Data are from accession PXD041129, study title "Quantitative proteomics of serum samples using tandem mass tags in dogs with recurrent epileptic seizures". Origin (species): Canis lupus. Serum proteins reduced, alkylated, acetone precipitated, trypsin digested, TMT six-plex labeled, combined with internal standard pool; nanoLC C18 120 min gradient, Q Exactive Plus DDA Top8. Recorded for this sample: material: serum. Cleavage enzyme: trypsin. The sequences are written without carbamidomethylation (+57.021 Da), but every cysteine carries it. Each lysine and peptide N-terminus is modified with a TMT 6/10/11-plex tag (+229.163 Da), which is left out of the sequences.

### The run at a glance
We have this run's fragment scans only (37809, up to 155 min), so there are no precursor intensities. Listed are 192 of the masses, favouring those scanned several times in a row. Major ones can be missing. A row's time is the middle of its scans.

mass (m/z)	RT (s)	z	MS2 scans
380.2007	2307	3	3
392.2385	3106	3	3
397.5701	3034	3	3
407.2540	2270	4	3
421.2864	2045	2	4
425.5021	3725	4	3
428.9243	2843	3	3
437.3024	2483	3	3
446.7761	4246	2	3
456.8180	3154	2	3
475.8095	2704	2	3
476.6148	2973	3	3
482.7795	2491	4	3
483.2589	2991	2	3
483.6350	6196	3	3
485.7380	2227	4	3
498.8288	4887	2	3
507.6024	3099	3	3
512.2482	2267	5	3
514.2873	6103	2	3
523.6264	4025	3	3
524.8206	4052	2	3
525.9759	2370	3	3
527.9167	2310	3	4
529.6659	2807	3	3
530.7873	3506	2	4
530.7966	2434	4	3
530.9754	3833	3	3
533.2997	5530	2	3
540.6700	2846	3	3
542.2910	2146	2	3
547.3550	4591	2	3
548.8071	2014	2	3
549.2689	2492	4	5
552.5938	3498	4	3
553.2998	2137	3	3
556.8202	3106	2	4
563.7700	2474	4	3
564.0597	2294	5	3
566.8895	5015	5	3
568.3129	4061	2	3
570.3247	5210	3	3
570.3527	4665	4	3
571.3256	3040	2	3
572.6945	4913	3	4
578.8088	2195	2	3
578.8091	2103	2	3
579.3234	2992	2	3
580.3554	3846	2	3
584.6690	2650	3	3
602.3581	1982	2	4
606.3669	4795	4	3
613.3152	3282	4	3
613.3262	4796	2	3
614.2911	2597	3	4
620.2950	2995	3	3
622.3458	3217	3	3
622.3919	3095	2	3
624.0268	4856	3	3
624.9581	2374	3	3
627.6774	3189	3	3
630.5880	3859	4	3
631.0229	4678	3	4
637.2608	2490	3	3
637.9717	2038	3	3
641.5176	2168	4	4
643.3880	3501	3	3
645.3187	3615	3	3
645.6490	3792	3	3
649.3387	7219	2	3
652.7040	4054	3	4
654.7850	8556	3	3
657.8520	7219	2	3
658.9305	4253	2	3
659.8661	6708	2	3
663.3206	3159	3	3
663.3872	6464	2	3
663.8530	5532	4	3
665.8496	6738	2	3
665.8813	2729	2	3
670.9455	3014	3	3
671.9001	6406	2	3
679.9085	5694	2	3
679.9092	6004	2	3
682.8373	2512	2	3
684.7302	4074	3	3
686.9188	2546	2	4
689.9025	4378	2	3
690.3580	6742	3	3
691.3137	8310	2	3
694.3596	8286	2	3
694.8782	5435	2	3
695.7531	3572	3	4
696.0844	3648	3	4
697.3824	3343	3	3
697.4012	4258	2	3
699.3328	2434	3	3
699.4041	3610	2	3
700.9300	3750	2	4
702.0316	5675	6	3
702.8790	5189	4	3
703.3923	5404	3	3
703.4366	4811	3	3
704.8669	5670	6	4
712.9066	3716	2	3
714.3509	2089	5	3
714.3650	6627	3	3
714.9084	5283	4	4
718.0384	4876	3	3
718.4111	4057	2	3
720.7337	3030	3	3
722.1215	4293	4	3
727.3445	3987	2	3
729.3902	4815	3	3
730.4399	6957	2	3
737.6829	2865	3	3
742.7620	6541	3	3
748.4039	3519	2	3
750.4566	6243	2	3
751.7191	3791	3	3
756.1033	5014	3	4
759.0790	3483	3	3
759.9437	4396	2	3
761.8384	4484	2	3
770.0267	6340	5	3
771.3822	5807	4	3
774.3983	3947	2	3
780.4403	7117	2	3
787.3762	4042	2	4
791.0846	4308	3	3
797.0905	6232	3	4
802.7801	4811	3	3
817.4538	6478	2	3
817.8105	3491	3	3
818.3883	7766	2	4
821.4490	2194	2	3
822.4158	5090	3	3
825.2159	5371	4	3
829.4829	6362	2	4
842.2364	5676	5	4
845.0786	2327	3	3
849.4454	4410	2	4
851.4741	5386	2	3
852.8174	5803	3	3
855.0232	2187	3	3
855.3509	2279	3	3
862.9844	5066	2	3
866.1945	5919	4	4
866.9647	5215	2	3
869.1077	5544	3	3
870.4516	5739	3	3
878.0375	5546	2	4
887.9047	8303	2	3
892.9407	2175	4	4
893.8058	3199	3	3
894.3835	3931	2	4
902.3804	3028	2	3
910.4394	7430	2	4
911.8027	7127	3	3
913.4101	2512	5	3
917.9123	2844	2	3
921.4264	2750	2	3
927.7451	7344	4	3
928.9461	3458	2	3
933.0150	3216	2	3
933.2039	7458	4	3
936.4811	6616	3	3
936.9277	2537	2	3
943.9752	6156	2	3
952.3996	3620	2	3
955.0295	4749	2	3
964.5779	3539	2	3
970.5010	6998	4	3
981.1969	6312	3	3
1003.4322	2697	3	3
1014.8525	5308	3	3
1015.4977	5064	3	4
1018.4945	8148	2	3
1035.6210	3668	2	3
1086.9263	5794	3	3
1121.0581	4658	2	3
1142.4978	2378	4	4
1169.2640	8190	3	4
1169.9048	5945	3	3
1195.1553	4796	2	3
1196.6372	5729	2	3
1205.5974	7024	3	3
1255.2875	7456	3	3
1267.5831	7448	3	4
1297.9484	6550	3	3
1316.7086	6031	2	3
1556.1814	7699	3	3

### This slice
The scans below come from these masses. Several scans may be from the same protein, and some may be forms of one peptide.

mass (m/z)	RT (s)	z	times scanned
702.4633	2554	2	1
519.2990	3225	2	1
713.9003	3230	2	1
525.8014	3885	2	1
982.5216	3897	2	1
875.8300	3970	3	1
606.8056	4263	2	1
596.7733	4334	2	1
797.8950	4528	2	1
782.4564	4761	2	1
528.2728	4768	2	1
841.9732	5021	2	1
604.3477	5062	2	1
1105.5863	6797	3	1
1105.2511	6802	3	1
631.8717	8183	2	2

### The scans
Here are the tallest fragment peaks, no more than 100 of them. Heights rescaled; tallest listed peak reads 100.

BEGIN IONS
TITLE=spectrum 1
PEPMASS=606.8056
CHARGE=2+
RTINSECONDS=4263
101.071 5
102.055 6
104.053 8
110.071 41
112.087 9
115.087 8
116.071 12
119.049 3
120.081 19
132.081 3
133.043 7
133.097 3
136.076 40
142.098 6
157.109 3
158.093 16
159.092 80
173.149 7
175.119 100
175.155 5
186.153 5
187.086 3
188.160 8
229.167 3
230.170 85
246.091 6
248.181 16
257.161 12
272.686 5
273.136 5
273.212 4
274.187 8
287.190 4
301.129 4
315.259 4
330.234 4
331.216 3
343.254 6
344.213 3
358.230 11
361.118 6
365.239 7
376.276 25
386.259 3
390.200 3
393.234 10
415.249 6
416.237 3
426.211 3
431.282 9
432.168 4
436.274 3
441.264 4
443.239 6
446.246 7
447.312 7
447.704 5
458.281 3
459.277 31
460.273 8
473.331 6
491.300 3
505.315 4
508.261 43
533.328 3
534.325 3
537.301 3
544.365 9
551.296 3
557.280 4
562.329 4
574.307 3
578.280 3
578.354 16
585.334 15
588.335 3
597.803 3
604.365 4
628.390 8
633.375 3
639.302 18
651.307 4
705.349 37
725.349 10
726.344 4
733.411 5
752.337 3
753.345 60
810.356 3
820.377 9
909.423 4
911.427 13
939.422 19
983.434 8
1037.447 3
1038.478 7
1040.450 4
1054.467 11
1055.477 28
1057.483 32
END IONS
Matches:
#1 YDMNWVR (prob. 0.99)
Source protein: Ig-like domain-containing protein (A0A8C0RAP5)
Matched peaks:
immonium M: 104.05
immonium R-NH3: 112.09
immonium Y: 136.08
y1-H2O: 157.11
y1-NH3: 158.09
immonium W: 159.09
y1: 175.12
whole tag: 230.17
internal-MN: 246.09
y2-NH3: 257.16
internal-NW-CO: 273.14
y2: 274.19
internal-NW: 301.13
internal-DMN: 361.12
a1: 365.24
b1: 393.23
internal-MNW: 432.17
y3-NH3: 443.24
b2: 508.26
y4-NH3: 557.28
y4: 574.31
precursor-H2O²⁺: 597.80
b3: 639.30
y5: 705.35
a4: 725.35
b4: 753.35
y6: 820.38
a5: 911.43
b5: 939.42

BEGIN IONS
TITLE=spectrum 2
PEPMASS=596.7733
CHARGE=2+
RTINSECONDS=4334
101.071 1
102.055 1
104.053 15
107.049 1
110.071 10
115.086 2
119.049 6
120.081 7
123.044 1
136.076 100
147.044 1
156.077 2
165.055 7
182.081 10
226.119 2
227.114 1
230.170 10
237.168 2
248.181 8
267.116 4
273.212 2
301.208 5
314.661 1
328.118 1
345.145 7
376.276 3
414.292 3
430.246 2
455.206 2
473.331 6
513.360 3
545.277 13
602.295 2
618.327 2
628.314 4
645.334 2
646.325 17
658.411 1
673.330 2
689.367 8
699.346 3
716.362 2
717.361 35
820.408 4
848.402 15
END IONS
Matches:
#1 AEDTAMYY (prob. 0.99)
Source protein: Ig-like domain-containing protein (A0A8C0RAP5)
Matched peaks:
immonium E: 102.06
immonium M: 104.05
immonium Y: 136.08
y1: 182.08
whole tag: 230.17
a1: 273.21
b1: 301.21
y2: 345.15
b2: 430.25
b3: 545.28
a4: 618.33
b4-H2O: 628.31
b4: 646.33
a5: 689.37
b5-H2O: 699.35
b5: 717.36
a6: 820.41
b6: 848.40

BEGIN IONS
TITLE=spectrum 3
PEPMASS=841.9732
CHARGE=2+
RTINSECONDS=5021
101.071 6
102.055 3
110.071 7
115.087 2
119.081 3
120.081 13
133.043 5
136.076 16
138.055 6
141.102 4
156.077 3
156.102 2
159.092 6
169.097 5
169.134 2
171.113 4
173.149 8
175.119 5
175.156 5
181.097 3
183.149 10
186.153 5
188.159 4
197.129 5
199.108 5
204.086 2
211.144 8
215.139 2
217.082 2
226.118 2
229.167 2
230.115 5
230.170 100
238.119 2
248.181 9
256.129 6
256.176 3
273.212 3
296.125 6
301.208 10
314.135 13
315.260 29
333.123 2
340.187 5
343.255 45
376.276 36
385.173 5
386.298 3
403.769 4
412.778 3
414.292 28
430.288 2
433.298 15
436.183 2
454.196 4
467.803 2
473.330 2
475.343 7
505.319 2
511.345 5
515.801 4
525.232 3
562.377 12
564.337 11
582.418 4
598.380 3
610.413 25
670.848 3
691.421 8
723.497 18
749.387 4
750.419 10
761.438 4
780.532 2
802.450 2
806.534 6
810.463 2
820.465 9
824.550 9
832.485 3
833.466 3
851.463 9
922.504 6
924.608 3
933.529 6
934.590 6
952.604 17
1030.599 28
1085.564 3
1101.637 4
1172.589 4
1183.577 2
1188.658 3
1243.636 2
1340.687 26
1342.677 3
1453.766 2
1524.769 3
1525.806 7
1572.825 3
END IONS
Matches:
#1 LPASYATWMGK (prob. 0.99)
Source protein: Xaa-Pro dipeptidase (PEPD, A0A8C0Q4K9)
Matched peaks:
immonium Y: 136.08
immonium W: 159.09
whole tag: 230.17
internal-PAS-H2O: 238.12
internal-PAS: 256.13
a1: 315.26
b1: 343.26
y1: 376.28
y2: 433.30
b3: 511.35
y3: 564.34
b4: 598.38
y10²⁺: 670.85
y4: 750.42
b5: 761.44
b6: 832.49
precursor-NH3²⁺: 833.47
y5: 851.46
y6: 922.50
b7: 933.53
y7: 1085.56
y8: 1172.59
y9: 1243.64
y10: 1340.69

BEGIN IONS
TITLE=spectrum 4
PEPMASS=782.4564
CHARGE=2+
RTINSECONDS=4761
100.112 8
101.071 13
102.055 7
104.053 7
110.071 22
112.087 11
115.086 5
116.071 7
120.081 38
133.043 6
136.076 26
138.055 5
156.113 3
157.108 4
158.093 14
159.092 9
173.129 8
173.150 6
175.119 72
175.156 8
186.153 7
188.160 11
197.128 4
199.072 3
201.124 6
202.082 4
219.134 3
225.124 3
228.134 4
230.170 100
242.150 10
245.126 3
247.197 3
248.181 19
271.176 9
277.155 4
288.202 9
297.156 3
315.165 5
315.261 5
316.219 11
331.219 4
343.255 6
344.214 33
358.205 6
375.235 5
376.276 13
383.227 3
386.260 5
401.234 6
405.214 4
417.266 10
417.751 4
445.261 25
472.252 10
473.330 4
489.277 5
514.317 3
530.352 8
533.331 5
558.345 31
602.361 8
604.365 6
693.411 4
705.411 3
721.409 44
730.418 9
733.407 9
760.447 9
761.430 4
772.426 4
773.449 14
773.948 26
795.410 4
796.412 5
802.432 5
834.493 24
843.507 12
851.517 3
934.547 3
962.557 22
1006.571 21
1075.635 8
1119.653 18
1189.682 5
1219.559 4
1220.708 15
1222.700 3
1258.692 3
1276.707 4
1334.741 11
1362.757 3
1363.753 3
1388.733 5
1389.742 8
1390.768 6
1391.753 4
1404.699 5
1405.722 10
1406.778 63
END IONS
Matches:
#1 NTLYLQINSLR (prob. 0.80)
#2 NTLYLQLNSLR (prob. 0.20)
Source protein: Ig-like domain-containing protein (A0A8I3QE86)
Matched peaks for the first candidate:
immonium Q: 101.07
immonium R-NH3: 112.09
immonium Y: 136.08
y1-H2O: 157.11
y1-NH3: 158.09
internal-SL-CO: 173.13
y1: 175.12
internal-SL: 201.12
internal-NS: 202.08
internal-IN: 228.13
whole tag: 230.17
internal-LQ: 242.15
y2-NH3: 271.18
internal-LY: 277.16
y2: 288.20
internal-INS-H2O: 297.16
internal-INS: 315.17
a1: 316.22
b1: 344.21
y3-NH3: 358.21
y3: 375.24
internal-YLQ: 405.21
a2: 417.27
b2: 445.26
y4-NH3: 472.25
y4: 489.28
a3: 530.35
b3: 558.35
y5: 602.36
a4: 693.41
b4: 721.41
y6: 730.42
precursor-H2O²⁺: 773.45
precursor-NH3²⁺: 773.95
b5: 834.49
y7: 843.51
b6: 962.56
y8: 1006.57
b7: 1075.64
y9: 1119.65
b8: 1189.68
y10: 1220.71
b9-H2O: 1258.69
b9: 1276.71

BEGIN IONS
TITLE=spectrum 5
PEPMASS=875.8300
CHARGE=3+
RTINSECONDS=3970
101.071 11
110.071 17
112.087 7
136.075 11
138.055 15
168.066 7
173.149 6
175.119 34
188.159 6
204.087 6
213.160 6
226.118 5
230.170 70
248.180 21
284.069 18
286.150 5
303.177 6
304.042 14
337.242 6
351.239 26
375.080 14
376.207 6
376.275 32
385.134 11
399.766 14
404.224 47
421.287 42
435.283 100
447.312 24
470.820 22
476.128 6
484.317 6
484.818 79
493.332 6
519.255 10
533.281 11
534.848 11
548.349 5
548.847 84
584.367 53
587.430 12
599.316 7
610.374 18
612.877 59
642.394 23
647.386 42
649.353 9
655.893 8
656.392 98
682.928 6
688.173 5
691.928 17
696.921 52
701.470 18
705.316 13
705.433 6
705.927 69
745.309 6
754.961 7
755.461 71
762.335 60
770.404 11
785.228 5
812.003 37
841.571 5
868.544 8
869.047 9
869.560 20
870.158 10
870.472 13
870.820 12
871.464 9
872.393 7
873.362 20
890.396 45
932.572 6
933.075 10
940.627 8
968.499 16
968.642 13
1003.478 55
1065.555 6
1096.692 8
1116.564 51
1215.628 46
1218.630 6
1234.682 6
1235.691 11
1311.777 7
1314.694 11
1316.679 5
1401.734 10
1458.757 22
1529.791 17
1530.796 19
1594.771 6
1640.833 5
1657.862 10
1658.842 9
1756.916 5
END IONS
Matches:
#1 KNPAVQAGSVVLLQGGEDTQR (prob. 0.99)
Source protein: Xaa-Pro dipeptidase (PEPD, A0A8C0Q4K9)
Matched peaks:
immonium Q: 101.07
immonium R-NH3: 112.09
y1: 175.12
internal-VL: 213.16
whole tag: 230.17
y2-NH3: 286.15
y2: 303.18
b2²⁺: 351.24
b3²⁺: 399.77
y3: 404.22
b4²⁺: 435.28
b5²⁺: 484.82
y4: 519.26
b6²⁺: 548.85
b7²⁺: 584.37
b1: 587.43
y11-H2O²⁺: 599.32
b8²⁺: 612.88
b9-H2O²⁺: 647.39
b9²⁺: 656.39
b10-H2O²⁺: 696.92
b2: 701.47
y6: 705.32
b10²⁺: 705.93
y7-NH3: 745.31
b11²⁺: 755.46
y7: 762.34
b12²⁺: 812.00
a4: 841.57
b13²⁺: 868.54
b13²⁺ isotope: 869.05
b4: 869.56
precursor-NH3³⁺: 870.16
y8-H2O: 872.39
y8-NH3: 873.36
y8: 890.40
b14²⁺: 932.57
b14²⁺ isotope: 933.08
y9: 1003.48
b6: 1096.69
y10: 1116.56
y11: 1215.63
b9: 1311.78
y12: 1314.69
y13: 1401.73
y14: 1458.76
y15: 1529.79
y15 isotope: 1530.80
y16-NH3: 1640.83
y16: 1657.86
y17: 1756.92

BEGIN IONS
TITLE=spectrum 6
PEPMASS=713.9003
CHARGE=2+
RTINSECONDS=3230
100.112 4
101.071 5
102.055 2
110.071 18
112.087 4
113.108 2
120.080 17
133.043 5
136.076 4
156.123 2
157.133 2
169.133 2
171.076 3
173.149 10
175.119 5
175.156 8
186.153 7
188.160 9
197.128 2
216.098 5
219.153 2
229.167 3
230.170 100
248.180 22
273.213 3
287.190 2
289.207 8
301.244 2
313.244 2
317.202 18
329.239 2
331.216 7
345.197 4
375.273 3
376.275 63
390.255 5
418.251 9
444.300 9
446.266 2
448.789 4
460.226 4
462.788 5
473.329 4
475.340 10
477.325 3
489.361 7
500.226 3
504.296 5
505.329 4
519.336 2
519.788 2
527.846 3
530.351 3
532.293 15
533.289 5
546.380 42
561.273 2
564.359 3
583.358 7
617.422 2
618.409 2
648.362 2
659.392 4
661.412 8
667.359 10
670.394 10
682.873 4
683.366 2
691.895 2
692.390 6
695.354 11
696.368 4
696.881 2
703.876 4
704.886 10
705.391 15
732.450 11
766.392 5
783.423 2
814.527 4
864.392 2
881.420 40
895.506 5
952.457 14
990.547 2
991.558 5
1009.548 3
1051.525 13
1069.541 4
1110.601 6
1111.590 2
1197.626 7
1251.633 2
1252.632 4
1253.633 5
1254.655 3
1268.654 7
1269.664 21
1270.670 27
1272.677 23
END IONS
Matches:
#1 STNYADAVK (prob. 0.99)
Source protein: Ig-like domain-containing protein (A0A8C0M0K5)
Matched peaks:
immonium Y: 136.08
whole tag: 230.17
a1: 289.21
b1: 317.20
y1: 376.28
a2: 390.26
b2: 418.25
y2: 475.34
a3: 504.30
b3: 532.29
y3: 546.38
y4: 661.41
a4: 667.36
b4: 695.35
precursor-NH3²⁺: 705.39
y5: 732.45
b5: 766.39
b6-NH3: 864.39
b6: 881.42
y6: 895.51
b7: 952.46
y7: 1009.55
b8: 1051.53
y8: 1110.60

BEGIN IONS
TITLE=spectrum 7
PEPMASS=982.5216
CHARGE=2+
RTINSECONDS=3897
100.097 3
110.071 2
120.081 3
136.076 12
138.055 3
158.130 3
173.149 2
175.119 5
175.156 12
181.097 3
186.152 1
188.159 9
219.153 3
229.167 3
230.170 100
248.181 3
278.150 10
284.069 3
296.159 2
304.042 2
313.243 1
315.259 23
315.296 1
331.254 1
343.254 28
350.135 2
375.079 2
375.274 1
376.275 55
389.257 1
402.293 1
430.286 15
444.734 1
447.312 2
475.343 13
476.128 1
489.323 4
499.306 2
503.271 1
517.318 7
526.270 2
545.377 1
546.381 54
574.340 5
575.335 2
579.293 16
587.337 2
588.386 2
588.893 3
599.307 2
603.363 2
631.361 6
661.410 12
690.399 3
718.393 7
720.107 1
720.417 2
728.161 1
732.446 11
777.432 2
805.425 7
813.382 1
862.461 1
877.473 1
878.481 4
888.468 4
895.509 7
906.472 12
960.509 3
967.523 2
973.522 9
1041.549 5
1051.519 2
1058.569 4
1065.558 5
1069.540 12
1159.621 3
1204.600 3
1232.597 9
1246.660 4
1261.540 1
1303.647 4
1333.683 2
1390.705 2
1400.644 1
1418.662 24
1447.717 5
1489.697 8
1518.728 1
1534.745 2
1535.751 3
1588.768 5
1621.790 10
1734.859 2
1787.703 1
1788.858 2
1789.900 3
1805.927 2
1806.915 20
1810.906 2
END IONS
Matches:
#1 ISSGGSSTYYADAVK (prob. 0.99)
Source protein: Ig-like domain-containing protein (A0A8C0RAP5)
Matched peaks:
immonium Y: 136.08
whole tag: 230.17
a1: 315.26
b1: 343.25
internal-YAD: 350.14
y1: 376.28
a2: 402.29
b2: 430.29
y2: 475.34
a3: 489.32
b3-H2O: 499.31
b3: 517.32
y3: 546.38
b4: 574.34
a5: 603.36
b5: 631.36
y4: 661.41
a6: 690.40
b6: 718.39
y5: 732.45
a7: 777.43
b7: 805.43
y6-NH3: 878.48
b8-H2O: 888.47
y6: 895.51
b8: 906.47
precursor-H2O²⁺: 973.52
y7-NH3: 1041.55
b9-H2O: 1051.52
y7: 1058.57
b9: 1069.54
y8: 1159.62
a10: 1204.60
b10: 1232.60
y9: 1246.66
b11: 1303.65
y10: 1333.68
y11: 1390.71
b12-H2O: 1400.64
b12: 1418.66
y12: 1447.72
b13: 1489.70
y13: 1534.75
y13 isotope: 1535.75
b14: 1588.77
y14: 1621.79

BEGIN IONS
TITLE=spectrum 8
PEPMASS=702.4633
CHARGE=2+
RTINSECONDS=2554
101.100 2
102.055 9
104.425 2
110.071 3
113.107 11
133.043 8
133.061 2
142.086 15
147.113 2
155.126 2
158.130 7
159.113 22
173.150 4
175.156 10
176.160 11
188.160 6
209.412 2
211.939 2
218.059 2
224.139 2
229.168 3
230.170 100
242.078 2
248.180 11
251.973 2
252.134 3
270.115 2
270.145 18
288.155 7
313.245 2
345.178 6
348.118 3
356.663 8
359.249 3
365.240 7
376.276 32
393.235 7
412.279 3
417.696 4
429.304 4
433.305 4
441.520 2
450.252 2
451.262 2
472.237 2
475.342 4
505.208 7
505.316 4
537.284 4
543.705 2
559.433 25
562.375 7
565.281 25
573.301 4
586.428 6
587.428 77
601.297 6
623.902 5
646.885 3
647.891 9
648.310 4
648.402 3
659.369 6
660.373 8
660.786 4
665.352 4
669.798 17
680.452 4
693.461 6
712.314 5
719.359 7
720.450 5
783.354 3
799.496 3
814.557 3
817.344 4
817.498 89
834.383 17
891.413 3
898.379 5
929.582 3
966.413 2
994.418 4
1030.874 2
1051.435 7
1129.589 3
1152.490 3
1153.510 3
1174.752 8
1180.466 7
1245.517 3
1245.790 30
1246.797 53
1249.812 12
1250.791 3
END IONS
Matches:
#1 KPGTSVK (prob. 0.85)
Source protein: Ig-like domain-containing protein (A0A8C0S8A5)
Matched peaks:
whole tag: 230.17
internal-TSV-H2O: 270.15
internal-TSV: 288.16
internal-GTSV: 345.18
y1-NH3: 359.25
y1: 376.28
y2: 475.34
a1: 559.43
y3: 562.38
b1: 587.43
precursor-H2O²⁺: 693.46
y5: 720.45
y6: 817.50
b5: 929.58

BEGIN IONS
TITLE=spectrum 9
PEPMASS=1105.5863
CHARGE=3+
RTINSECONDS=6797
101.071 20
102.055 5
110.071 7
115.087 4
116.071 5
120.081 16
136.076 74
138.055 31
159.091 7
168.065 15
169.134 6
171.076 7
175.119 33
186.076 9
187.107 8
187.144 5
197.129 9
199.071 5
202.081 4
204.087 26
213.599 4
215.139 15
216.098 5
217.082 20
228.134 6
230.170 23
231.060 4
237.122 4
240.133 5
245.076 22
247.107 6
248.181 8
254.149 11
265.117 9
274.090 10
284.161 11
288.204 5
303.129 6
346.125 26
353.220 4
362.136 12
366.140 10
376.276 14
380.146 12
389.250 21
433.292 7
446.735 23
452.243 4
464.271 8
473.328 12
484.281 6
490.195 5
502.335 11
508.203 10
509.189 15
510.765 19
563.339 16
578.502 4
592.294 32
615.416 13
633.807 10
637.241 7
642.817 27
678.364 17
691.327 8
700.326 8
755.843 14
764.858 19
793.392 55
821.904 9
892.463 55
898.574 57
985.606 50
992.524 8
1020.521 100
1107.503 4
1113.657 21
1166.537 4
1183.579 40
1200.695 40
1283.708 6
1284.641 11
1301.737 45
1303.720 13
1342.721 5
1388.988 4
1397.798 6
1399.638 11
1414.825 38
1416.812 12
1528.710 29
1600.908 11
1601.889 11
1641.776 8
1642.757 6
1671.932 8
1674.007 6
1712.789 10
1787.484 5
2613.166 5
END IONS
Matches:
#1 YAVDDVQYTDEIASVLTSQSPSVLLTLR as its M+2 isotope (prob. 0.99)
Source protein: Xaa-Pro dipeptidase (PEPD, A0A8C0Q4K9)
Matched peaks:
immonium Q: 101.07
immonium E: 102.06
immonium Y: 136.08
y1: 175.12
internal-SV: 187.11
internal-LT-CO: 187.14
internal-LT-H2O: 197.13
internal-TD-H2O: 199.07
internal-LT: 215.14
internal-SQ: 216.10
internal-TD: 217.08
internal-VQ: 228.13
whole tag: 230.17
internal-DD: 231.06
internal-YT-CO: 237.12
internal-DE: 245.08
internal-YT-H2O: 247.11
internal-YT: 265.12
internal-PSV: 284.16
y2: 288.20
internal-SQS: 303.13
internal-TDE: 346.13
internal-YTD-H2O: 362.14
internal-YTD: 380.15
y3: 389.25
b2: 464.27
y4: 502.34
internal-QYTD: 508.20
internal-YTDE: 509.19
b3: 563.34
y5: 615.42
b4: 678.36
b5: 793.39
b6: 892.46
y8: 898.57
y9: 985.61
a7: 992.52
b7: 1020.52
y10: 1113.66
b8-NH3: 1166.54
b8: 1183.58
y11: 1200.70
y12-H2O: 1283.71
b9: 1284.64
y12: 1301.74
y13-NH3: 1397.80
b10: 1399.64
y13: 1414.83
b11: 1528.71
y15: 1600.91
b12: 1641.78

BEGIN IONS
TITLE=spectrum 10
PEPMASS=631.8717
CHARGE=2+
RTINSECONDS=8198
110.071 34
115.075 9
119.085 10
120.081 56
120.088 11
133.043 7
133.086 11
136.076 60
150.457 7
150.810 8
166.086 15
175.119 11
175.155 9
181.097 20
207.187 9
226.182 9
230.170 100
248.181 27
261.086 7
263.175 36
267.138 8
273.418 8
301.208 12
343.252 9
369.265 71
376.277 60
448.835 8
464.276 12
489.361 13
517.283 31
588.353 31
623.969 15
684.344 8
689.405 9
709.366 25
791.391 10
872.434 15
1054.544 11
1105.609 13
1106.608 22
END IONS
Matches: unknown

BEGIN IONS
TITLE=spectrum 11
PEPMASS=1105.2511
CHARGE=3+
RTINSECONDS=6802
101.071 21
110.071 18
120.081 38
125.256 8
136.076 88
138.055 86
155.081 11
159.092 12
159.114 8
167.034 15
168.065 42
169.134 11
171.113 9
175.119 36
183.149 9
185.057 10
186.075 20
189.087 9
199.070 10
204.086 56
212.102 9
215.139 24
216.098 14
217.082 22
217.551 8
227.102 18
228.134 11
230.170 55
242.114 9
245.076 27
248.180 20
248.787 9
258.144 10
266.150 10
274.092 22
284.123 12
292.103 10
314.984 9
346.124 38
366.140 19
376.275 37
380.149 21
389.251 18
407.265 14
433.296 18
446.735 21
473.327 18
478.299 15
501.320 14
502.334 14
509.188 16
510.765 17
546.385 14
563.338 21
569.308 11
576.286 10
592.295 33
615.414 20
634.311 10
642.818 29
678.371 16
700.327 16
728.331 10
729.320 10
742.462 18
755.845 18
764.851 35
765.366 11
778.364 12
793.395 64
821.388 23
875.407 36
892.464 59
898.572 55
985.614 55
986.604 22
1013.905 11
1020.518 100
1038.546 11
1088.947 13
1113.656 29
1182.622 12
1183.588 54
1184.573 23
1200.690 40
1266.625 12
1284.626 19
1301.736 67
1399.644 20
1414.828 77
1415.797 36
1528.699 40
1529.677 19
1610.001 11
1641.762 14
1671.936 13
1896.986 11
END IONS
Matches:
#1 YAVDDVQYTDEIASVLTSQSPSVLLTLR as its M+1 isotope (prob. 0.99)
Source protein: Xaa-Pro dipeptidase (PEPD, A0A8C0Q4K9)
Matched peaks:
immonium Q: 101.07
immonium Y: 136.08
y1: 175.12
whole tag: 230.17
internal-ASV: 258.14
internal-TDE: 346.12
y3: 389.25
y4: 502.33
internal-YTDE: 509.19
b3: 563.34
y5: 615.41
b4: 678.37
b5: 793.40
b6: 892.46
y8: 898.57
y9: 985.61
b7: 1020.52
y10: 1113.66
b8: 1183.59
y11: 1200.69
b9-H2O: 1266.63
b9: 1284.63
y12: 1301.74
b10: 1399.64
y13: 1414.83
b11: 1528.70
b12: 1641.76
y16: 1671.94

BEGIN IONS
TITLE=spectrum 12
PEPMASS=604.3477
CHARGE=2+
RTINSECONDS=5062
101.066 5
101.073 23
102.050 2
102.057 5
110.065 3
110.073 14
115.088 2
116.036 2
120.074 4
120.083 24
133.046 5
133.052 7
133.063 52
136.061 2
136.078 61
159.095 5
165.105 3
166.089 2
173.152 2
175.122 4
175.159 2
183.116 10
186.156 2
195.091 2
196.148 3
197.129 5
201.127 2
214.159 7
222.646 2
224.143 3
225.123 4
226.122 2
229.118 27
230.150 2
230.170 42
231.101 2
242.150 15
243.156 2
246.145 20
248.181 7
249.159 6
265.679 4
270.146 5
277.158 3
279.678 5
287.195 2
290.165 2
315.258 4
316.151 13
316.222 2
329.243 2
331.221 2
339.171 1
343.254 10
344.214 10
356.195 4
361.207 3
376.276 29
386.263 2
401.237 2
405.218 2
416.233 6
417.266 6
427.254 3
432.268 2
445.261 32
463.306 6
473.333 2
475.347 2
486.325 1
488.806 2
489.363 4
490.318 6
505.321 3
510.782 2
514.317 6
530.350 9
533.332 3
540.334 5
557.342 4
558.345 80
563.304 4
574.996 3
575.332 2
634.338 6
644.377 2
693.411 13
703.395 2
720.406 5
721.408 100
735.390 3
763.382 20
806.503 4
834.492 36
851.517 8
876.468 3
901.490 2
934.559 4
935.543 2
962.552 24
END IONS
Matches:
#1 NTLYLQLN (prob. 0.95)
Source protein: Ig-like domain-containing protein (A0A8I3QE86)
Matched peaks:
y1-NH3: 116.04
y1: 133.06
immonium Y: 136.08
y2-NH3: 229.12
whole tag: 230.17
internal-LQ: 242.15
y2: 246.15
a1: 316.22
b1: 344.21
y3-H2O: 356.20
a2: 417.27
b2-H2O: 427.25
b2: 445.26
a3: 530.35
b3-H2O: 540.33
b3: 558.35
a4: 693.41
b4-H2O: 703.40
b4: 721.41
a5: 806.50
b5: 834.49
a6: 934.56
b6: 962.55

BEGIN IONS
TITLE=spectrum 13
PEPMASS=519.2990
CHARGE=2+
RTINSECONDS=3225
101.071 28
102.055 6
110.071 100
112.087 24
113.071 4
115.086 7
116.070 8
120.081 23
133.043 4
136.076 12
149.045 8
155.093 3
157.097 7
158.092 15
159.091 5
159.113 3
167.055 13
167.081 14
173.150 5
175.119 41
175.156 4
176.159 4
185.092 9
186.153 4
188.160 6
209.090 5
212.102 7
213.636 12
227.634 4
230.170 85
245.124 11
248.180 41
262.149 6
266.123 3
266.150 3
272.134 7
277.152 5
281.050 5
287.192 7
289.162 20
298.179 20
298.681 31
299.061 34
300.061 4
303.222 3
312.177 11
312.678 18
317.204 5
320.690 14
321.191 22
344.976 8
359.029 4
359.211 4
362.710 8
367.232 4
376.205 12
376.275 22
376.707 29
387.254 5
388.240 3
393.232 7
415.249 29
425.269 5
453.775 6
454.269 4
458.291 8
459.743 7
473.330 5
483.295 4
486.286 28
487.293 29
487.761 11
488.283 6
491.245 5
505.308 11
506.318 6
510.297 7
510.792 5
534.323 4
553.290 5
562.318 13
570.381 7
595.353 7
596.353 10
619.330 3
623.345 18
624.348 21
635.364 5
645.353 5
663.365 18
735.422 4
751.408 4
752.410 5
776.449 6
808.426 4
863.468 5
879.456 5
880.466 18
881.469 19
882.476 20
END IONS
Matches:
#1 GQFTLSR (prob. 0.50)
#2 GQFTISR (prob. 0.50)
Source protein: Ig-like domain-containing protein (A0A8C0P727)
Matched peaks for the first candidate:
immonium Q: 101.07
immonium R-NH3: 112.09
immonium F: 120.08
y1-NH3: 158.09
y1: 175.12
whole tag: 230.17
y2-NH3: 245.12
y2: 262.15
b1: 287.19
y5²⁺: 312.18
y6²⁺: 376.21
a2: 387.25
b2: 415.25
precursor-H2O²⁺: 510.30
precursor-NH3²⁺: 510.79
a3: 534.32
b3: 562.32
y5: 623.35
b4-H2O: 645.35
b4: 663.37
y6: 751.41
b5: 776.45
b6: 863.47

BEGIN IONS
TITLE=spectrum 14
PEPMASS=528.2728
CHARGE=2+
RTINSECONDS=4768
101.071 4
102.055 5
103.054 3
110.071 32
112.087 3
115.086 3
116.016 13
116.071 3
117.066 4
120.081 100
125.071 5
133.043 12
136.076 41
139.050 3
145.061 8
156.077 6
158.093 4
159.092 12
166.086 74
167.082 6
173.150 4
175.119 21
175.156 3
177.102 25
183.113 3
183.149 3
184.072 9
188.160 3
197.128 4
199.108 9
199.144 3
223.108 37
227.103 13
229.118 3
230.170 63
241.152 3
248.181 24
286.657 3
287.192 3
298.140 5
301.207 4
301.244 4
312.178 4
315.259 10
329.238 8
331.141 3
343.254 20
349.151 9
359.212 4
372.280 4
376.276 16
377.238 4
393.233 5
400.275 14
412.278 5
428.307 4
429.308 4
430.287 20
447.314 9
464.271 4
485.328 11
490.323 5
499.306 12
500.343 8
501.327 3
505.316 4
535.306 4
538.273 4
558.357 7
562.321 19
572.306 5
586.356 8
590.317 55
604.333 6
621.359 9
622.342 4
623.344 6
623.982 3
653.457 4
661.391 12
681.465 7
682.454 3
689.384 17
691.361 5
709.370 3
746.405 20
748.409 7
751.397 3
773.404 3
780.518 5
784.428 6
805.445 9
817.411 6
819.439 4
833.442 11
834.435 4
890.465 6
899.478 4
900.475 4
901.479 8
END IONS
Matches:
#1 LSCVGSGF (prob. 0.99)
Source protein: Ig-like domain-containing protein (A0A8C0M0K5)
Matched peaks:
immonium F: 120.08
immonium C(cam): 133.04
y1: 166.09
y2: 223.11
whole tag: 230.17
a1: 315.26
b1: 343.25
y4-H2O: 349.15
b2-H2O: 412.28
b2: 430.29
a3: 562.32
b3-H2O: 572.31
b3: 590.32
a4: 661.39
b4: 689.38
b5: 746.41
a6: 805.45
b6: 833.44
b7: 890.47

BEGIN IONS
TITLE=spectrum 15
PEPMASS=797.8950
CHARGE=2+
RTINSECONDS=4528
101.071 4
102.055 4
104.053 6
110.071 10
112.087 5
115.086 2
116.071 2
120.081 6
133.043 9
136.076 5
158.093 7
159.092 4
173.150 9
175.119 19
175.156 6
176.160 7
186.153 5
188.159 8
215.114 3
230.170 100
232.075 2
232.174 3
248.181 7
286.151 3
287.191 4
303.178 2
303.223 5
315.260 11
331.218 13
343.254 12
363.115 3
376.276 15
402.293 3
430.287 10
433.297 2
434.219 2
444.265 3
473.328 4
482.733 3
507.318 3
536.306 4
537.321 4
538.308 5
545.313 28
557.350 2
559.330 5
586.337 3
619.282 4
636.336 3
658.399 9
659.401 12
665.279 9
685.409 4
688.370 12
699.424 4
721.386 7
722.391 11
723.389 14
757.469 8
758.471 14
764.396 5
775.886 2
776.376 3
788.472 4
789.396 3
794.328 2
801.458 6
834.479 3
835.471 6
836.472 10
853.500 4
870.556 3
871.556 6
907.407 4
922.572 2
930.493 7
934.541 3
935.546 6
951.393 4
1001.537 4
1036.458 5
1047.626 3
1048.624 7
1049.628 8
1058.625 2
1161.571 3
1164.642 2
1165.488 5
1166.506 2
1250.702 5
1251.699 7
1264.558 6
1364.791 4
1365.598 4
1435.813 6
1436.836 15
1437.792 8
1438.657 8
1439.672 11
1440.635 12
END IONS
Matches:
#1 TVEEIEACMAGR (prob. 0.99)
Source protein: Xaa-Pro dipeptidase (PEPD, A0A8C0Q4K9)
Matched peaks:
immonium E: 102.06
immonium M: 104.05
immonium R-NH3: 112.09
immonium C(cam): 133.04
y1-NH3: 158.09
y1: 175.12
y2-NH3: 215.11
whole tag: 230.17
y3-NH3: 286.15
y3: 303.18
a1: 303.22
b1: 331.22
internal-ACM: 363.12
a2: 402.29
b2: 430.29
y4: 434.22
b3: 559.33
y6: 665.28
b4: 688.37
y7: 794.33
b5: 801.46
y8: 907.41
b6: 930.49
b7: 1001.54
y9: 1036.46
b8: 1161.57
y10: 1165.49
y11: 1264.56

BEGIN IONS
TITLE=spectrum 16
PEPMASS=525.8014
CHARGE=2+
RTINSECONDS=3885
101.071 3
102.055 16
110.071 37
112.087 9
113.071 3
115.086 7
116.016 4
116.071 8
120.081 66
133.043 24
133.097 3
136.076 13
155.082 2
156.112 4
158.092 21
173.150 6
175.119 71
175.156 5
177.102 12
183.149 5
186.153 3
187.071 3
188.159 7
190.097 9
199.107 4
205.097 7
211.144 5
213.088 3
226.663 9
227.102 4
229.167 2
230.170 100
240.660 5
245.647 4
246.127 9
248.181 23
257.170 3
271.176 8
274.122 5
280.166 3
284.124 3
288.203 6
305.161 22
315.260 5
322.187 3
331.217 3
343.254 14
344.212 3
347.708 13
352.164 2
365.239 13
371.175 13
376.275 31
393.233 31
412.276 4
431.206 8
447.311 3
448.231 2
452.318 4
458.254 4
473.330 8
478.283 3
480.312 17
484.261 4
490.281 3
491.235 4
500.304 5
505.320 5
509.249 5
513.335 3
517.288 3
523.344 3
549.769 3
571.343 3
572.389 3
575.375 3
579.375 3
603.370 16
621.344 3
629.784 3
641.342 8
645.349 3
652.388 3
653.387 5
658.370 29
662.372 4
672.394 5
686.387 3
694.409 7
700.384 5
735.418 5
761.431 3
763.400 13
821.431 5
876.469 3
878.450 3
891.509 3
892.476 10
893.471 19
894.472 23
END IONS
Matches: not identified

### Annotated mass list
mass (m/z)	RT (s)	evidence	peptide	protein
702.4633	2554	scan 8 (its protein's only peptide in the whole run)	KPGTSVK	Ig-like domain-containing protein (A0A8C0S8A5) (rests on one peptide)
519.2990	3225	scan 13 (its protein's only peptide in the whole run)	GQFTLSR (I or L uncertain)	Ig-like domain-containing protein (A0A8C0P727) (rests on one peptide)
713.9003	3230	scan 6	STNYADAVK	Ig-like domain-containing protein (A0A8C0M0K5)
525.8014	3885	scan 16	unknown	-
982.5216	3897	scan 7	ISSGGSSTYYADAVK	Ig-like domain-containing protein (A0A8C0RAP5)
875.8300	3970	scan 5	KNPAVQAGSVVLLQGGEDTQR	PEPD
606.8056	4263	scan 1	YDMNWVR	Ig-like domain-containing protein (A0A8C0RAP5)
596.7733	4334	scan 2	AEDTAMYY	Ig-like domain-containing protein (A0A8C0RAP5)
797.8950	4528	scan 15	TVEEIEACMAGR	PEPD
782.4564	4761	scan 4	NTLYLQINSLR (I or L uncertain)	Ig-like domain-containing protein (A0A8I3QE86)
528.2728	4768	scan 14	LSCVGSGF	Ig-like domain-containing protein (A0A8C0M0K5)
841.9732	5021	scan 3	LPASYATWMGK	PEPD
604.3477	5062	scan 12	NTLYLQLN	Ig-like domain-containing protein (A0A8I3QE86)
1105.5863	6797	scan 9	YAVDDVQYTDEIASVLTSQSPSVLLTLR as its M+2 isotope	PEPD
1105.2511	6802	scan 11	YAVDDVQYTDEIASVLTSQSPSVLLTLR as its M+1 isotope	PEPD
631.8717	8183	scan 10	unknown	-

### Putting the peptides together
- Scans 1, 2 and 7: 3 peptides of Ig-like domain-containing protein (A0A8C0RAP5). These scans cover residues 51-57, 70-84 and 107-114 of its 185 residues.
- Scans 3, 5, 9, 11 and 15: 4 peptides of Xaa-Pro dipeptidase (PEPD, A0A8C0Q4K9). These scans cover residues 36-56, 100-110, 121-148 and 499-510 of its 521 residues.
- Scans 4 and 12: 2 peptides of Ig-like domain-containing protein (A0A8I3QE86). These scans cover residues 129-139 of its 172 residues.
- Scans 6 and 14: 2 peptides of Ig-like domain-containing protein (A0A8C0M0K5). These scans cover residues 47-54 and 84-92 of its 207 residues.